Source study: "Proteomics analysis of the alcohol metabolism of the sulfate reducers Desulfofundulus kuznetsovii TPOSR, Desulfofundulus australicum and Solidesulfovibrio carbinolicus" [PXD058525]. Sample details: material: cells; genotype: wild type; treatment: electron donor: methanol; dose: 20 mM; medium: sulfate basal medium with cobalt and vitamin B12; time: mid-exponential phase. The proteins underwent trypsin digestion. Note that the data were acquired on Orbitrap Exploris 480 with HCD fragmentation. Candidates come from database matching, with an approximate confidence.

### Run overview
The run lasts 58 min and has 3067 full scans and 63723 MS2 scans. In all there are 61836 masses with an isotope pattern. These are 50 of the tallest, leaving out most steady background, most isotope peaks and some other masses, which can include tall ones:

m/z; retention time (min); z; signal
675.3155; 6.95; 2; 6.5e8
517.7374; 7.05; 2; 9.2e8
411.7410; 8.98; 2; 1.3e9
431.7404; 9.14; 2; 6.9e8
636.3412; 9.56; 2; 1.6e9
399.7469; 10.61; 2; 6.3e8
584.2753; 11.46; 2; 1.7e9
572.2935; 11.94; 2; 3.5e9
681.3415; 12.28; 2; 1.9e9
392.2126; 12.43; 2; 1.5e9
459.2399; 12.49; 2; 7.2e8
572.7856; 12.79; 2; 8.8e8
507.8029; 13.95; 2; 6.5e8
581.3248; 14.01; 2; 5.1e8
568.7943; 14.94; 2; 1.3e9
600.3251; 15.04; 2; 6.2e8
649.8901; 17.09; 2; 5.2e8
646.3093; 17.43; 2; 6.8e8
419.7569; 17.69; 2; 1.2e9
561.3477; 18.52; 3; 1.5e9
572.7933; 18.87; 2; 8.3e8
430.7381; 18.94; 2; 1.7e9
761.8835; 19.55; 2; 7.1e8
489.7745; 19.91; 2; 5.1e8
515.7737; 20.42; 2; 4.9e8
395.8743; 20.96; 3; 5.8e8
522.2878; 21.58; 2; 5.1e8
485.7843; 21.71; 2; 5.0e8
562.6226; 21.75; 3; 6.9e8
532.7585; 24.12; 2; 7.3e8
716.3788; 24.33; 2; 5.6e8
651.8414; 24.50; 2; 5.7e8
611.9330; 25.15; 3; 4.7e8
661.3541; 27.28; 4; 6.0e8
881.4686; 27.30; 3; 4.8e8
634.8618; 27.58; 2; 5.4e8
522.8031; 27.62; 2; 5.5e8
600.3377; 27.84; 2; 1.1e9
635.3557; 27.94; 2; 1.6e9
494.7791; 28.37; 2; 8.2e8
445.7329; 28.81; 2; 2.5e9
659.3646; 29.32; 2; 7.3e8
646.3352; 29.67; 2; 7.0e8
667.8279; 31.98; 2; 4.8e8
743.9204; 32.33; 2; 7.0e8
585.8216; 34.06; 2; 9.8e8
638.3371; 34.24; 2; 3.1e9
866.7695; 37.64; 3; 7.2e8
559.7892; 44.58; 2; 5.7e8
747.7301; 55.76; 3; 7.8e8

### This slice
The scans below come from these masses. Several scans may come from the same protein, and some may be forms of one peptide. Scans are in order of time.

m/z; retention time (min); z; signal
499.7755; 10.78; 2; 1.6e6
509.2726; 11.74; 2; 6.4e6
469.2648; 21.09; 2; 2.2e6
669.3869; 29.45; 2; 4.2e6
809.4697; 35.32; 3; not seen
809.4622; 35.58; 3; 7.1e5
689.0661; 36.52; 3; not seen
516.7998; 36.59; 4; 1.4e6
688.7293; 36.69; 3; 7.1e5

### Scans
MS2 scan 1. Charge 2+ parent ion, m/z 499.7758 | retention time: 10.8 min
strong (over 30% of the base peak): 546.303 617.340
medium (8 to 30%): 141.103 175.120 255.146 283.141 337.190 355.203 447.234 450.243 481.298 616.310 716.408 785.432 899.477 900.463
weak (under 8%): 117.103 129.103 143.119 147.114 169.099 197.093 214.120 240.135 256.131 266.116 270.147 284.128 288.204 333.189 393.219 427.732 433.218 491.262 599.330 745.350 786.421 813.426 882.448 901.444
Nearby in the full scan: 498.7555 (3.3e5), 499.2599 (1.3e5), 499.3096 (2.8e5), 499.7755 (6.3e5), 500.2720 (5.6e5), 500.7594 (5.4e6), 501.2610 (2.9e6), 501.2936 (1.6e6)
Top candidate: VNS(-18.01)VAVNASR (very likely)
Source protein: Dissimilatory-type sulfite reductase subunit beta (dsrB, A0A4P6HUH6, Solidesulfovibrio carbinolicus)
Labelled peaks:
mz,ion
617.34,y6
546.30,y5
447.23,y4
716.41,y7
785.43,y8
283.14,b3
899.48,y9
141.10,internal-S(-18.01)V-28
175.12,y1
255.15,a3
450.24,y9^2
240.14,internal-S(-18.01)VA
491.26,precursor-17^2
214.12,b2
197.09,b2-17
882.45,y9-17
266.12,b3-17
393.22,y8^2
599.33,y6-18
333.19,y3
169.10,internal-S(-18.01)V

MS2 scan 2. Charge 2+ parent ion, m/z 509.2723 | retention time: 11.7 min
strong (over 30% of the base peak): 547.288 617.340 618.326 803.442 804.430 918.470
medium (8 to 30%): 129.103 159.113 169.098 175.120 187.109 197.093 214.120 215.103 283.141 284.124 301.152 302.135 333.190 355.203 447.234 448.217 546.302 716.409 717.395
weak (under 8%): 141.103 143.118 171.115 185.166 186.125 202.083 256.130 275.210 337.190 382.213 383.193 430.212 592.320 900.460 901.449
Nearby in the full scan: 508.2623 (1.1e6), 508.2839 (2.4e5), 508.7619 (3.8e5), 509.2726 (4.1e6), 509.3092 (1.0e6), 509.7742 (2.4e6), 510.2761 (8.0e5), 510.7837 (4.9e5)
Against scan 1, the neutral mass is about 18.99 Da heavier. The peaks in common include that scan's b2, y1 and y3. Shifted by that mass: scan 1's y8 to 804.43, y9 to 918.47.
Top candidate: VNSVAVN(+0.98)ASR (likely); else VN(+0.98)SVAVNASR (long shot)
These differ only in where the modification sits.
Source protein: Dissimilatory-type sulfite reductase subunit beta (dsrB, A0A4P6HUH6, Solidesulfovibrio carbinolicus)
Labelled peaks (first sequence):
mz,ion
618.33,y6
804.43,y8
918.47,y9
547.29,y5
333.19,y3
214.12,b2
717.40,y7
448.22,y4
283.14,b3-18
215.10,internal-VN(+0.98)
284.12,b3-17
301.15,b3
187.11,internal-SV
169.10,internal-SV-18
159.11,internal-SV-28
197.09,b2-17
175.12,y1
186.13,a2
901.45,y9-17
202.08,internal-NS
900.46,y9-18
383.19,b4-17
171.12,internal-VA
143.12,internal-VA-28
382.21,b4-18
430.21,y4-18

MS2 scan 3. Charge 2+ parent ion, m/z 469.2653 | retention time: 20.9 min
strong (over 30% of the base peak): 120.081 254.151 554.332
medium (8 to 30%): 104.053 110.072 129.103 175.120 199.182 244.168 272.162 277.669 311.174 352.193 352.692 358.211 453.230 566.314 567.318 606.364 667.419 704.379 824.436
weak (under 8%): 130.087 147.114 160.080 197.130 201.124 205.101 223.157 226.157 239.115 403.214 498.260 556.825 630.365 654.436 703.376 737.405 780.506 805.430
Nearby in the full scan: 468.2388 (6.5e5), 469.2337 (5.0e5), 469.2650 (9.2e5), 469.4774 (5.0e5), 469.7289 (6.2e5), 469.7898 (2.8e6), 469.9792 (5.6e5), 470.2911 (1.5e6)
Top candidate: ISMPKFSK (near certain)
Source protein: Dissimilatory-type sulfite reductase subunit beta (dsrB, A0A4P6HUH6, Solidesulfovibrio carbinolicus)
Labelled peaks:
mz,ion
120.08,imm. F
352.69,b6^2
104.05,imm. M
606.36,y5
129.10,y1-18
704.38,b6
824.44,y7
147.11,y1
737.41,y6
201.12,b2
130.09,y1-17
Apparently also in the isolation window: GTLIPVNPK (2+), giving y2 244.17, b3 272.16, y3 358.21, y5 554.33, y6 667.42

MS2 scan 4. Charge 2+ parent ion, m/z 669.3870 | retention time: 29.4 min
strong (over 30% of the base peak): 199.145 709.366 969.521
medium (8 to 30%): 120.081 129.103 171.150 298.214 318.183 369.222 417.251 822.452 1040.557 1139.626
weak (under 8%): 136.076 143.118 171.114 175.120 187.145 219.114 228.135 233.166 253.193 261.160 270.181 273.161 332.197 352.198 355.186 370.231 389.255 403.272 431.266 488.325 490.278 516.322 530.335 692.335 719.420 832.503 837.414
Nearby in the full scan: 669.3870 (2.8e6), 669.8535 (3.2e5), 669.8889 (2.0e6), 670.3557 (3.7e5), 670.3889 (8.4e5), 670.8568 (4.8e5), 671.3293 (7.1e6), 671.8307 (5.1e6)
Top candidate: VVVAFIPNEPPR (near certain)
Source protein: Dissimilatory-type sulfite reductase subunit beta (dsrB, A0A4P6HUH6, Solidesulfovibrio carbinolicus)
Labelled peaks:
mz,ion
709.37,y6
199.15,b2
969.52,y8
1040.56,y9
171.15,a2
1139.63,y10
822.45,y7
298.21,b3
369.22,y3
318.18,internal-VAF
417.25,internal-VVAF
120.08,imm. F
431.27,internal-VAFI
355.19,y6^2
516.32,b5
143.12,internal-VA-28
171.11,internal-VA
270.18,internal-VVA
175.12,y1
692.34,y6-17
352.20,y3-17
261.16,internal-FI
219.11,internal-AF
332.20,internal-AFI
488.33,a5
233.17,internal-FI-28

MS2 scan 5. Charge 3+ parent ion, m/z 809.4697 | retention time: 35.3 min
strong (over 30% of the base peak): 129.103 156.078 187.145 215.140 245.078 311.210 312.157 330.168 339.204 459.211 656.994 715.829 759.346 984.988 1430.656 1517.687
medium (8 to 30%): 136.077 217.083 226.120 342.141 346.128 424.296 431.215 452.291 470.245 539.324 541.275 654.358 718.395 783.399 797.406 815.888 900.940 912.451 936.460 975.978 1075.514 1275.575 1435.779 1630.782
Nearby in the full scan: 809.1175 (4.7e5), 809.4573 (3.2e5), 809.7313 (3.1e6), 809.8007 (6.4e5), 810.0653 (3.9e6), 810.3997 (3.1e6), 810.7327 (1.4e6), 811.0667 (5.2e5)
Top candidate: FSKVVVAFIPNEPPRWPTLTK (toss-up)
Source protein: Dissimilatory-type sulfite reductase subunit beta (dsrB, A0A4P6HUH6, Solidesulfovibrio carbinolicus), if the peptide is right
Labelled peaks:
mz,ion
129.10,y1-18
718.40,y12^2
539.32,y9-18^2
1435.78,y12
Apparently also in the isolation window: LTDEPAGLLSPEEYEELAKADH (3+), giving y1 156.08, b2 215.14, b3 330.17, y3 342.14, b4 459.21, y5 541.28, y6 654.36, y7 783.40, b8 797.41

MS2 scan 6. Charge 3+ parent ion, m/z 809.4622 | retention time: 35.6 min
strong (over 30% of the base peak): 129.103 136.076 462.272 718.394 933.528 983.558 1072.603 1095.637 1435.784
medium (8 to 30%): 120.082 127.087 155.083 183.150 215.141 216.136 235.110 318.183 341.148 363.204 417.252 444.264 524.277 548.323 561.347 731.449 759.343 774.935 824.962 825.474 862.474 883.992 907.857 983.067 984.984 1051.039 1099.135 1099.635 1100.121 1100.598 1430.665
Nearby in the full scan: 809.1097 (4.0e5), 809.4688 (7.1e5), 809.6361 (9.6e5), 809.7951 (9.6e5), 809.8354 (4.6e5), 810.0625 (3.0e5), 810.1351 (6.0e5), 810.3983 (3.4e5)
Top candidate: FSKVVVAFIPNEPPRWPTLTK (very likely)
Source protein: Dissimilatory-type sulfite reductase subunit beta (dsrB, A0A4P6HUH6, Solidesulfovibrio carbinolicus)
Labelled peaks:
mz,ion
129.10,y1-18
718.39,y12^2
1435.78,y12
462.27,b4
933.53,y16^2
1095.64,y9
883.99,y15^2
983.07,y17^2
561.35,b5
120.08,imm. F
318.18,internal-VAF
215.14,internal-TL
216.14,internal-SK
774.94,y13^2
235.11,b2
731.45,b7
444.26,b4-18
548.32,y9^2
417.25,internal-VVAF
363.20,b3
341.15,internal-PNE

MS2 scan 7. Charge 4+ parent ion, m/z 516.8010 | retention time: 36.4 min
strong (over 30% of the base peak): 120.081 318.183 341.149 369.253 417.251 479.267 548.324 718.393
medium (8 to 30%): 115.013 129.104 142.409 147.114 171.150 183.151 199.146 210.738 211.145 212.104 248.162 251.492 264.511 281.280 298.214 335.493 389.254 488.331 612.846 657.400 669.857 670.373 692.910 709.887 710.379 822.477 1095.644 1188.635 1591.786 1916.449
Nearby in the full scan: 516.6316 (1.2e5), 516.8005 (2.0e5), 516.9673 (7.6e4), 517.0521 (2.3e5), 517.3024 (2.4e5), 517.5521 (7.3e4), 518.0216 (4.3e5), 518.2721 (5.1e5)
Relative to scan 6, this peptide measures about 362.19 Da lighter. Shared peaks include scan 6's y9, y9^2 and y12^2. Shifted by that mass: scan 6's b7 to 369.25 (b4 here).
Top candidate: VVVAFIPNEPPRWPTLTK (near certain)
Source protein: Dissimilatory-type sulfite reductase subunit beta (dsrB, A0A4P6HUH6, Solidesulfovibrio carbinolicus)
Labelled peaks:
mz,ion
718.39,y12^2
548.32,y9^2
120.08,imm. F
417.25,internal-VVAF
318.18,internal-VAF
369.25,b4
479.27,y12^3
341.15,internal-PNE
199.15,b2
1095.64,y9
669.86,y11^2
171.15,a2
212.10,internal-PN
298.21,b3
248.16,y2
612.85,y10^2
129.10,y1-18
147.11,y1
211.15,internal-IP
709.89,y12-17^2
183.15,internal-IP-28

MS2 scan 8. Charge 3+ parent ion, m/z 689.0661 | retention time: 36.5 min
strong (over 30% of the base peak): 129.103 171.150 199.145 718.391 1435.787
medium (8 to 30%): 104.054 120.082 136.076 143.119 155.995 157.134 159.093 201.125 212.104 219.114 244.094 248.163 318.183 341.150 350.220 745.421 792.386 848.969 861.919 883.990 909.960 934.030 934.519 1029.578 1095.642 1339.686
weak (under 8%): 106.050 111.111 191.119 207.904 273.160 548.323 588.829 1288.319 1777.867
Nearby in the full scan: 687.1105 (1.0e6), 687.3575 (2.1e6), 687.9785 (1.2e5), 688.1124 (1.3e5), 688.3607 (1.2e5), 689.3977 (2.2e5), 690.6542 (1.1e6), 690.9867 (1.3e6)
Top candidate: VVVAFIPNEPPRWPTLTK as its M+1 isotope (very likely)
Source protein: Dissimilatory-type sulfite reductase subunit beta (dsrB, A0A4P6HUH6, Solidesulfovibrio carbinolicus)
Labelled peaks:
mz,ion
718.39,y12^2
171.15,a2
199.15,b2
129.10,y1-18
1435.79,y12
120.08,imm. F
1095.64,y9
318.18,internal-VAF
883.99,y15^2
248.16,y2
341.15,internal-PNE
219.11,internal-AF
244.09,internal-NE
212.10,internal-PN
159.09,imm. W
745.42,y6
548.32,y9^2
191.12,internal-AF-28

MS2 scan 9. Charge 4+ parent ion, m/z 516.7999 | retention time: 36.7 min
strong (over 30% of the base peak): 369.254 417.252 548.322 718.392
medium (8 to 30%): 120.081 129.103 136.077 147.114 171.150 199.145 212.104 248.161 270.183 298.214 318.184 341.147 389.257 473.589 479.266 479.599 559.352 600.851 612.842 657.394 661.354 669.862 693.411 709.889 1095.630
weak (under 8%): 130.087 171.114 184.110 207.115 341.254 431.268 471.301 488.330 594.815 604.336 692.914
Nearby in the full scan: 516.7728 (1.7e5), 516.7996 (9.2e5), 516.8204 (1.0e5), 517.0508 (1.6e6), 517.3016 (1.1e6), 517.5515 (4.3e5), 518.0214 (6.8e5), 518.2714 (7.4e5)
Same precursor as scan 7 and at about the same time. The peaks in common include that scan's y1, y2, y9, y9^2, y10^2, y11^2, y12^2 and y12^3.
Top candidate: VVVAFIPNEPPRWPTLTK (near certain)
Source protein: Dissimilatory-type sulfite reductase subunit beta (dsrB, A0A4P6HUH6, Solidesulfovibrio carbinolicus)
Labelled peaks:
mz,ion
718.39,y12^2
548.32,y9^2
369.25,b4
417.25,internal-VVAF
318.18,internal-VAF
479.60,y12^3 isotope
1095.63,y9
120.08,imm. F
212.10,internal-PN
669.86,y11^2
479.27,y12^3
199.15,b2
341.15,internal-PNE
171.15,a2
298.21,b3
248.16,y2
147.11,y1
709.89,y12-17^2
129.10,y1-18
612.84,y10^2
270.18,internal-VVA
661.35,y11-17^2
559.35,y5
130.09,y1-17
431.27,internal-VAFI
171.11,internal-VA
341.25,a4
184.11,internal-PN-28
604.34,y10-17^2

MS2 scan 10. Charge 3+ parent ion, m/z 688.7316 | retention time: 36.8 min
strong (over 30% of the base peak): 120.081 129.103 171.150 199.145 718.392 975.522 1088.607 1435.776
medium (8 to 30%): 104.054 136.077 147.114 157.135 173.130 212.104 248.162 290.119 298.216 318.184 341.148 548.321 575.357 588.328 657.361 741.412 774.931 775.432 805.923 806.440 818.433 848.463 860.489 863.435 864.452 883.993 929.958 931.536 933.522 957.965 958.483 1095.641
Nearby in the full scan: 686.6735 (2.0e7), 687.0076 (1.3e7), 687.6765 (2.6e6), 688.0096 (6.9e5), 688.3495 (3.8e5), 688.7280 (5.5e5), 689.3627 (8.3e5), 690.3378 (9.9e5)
The same neutral mass as scan 7, at another charge and at about the same time. The peaks in common include scan 7's b2, b3, y1, y2, y9, y9^2 and y12^2.
Top candidate: VVVAFIPNEPPRWPTLTK (very likely)
Source protein: Dissimilatory-type sulfite reductase subunit beta (dsrB, A0A4P6HUH6, Solidesulfovibrio carbinolicus)
Labelled peaks:
mz,ion
718.39,y12^2
171.15,a2
120.08,imm. F
199.15,b2
1435.78,y12
129.10,y1-18
318.18,internal-VAF
1095.64,y9
883.99,y15^2
298.22,b3
775.43,y13^2 isotope
341.15,internal-PNE
212.10,internal-PN
147.11,y1
933.52,y16^2
548.32,y9^2
774.93,y13^2
248.16,y2
848.46,y14^2
Apparently also in the isolation window: AAM(+15.99)LDGDLPAFLK (2+), giving b3 290.12, y5 575.36, y8 860.49, y9 975.52, y10 1088.61

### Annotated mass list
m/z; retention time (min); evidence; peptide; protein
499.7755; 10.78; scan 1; VNS(-18.01)VAVNASR; dsrB
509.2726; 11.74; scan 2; VNSVAVN(+0.98)ASR (site uncertain); dsrB
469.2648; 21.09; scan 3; ISMPKFSK; dsrB
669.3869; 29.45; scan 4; VVVAFIPNEPPR; dsrB
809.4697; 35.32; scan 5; FSKVVVAFIPNEPPRWPTLTK (uncertain); dsrB, if the peptide is right
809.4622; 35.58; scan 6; FSKVVVAFIPNEPPRWPTLTK; dsrB
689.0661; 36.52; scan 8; VVVAFIPNEPPRWPTLTK as its M+1 isotope; dsrB
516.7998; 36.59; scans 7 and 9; VVVAFIPNEPPRWPTLTK; dsrB
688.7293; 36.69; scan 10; VVVAFIPNEPPRWPTLTK; dsrB

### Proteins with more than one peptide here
- Scans 1, 2, 3, 4, 6, 7, 8, 9 and 10: 5 peptides of Dissimilatory-type sulfite reductase subunit beta (dsrB, A0A4P6HUH6, Solidesulfovibrio carbinolicus). These scans cover residues 248-257 and 293-318 of its 387 residues. Scan 5 may belong here too.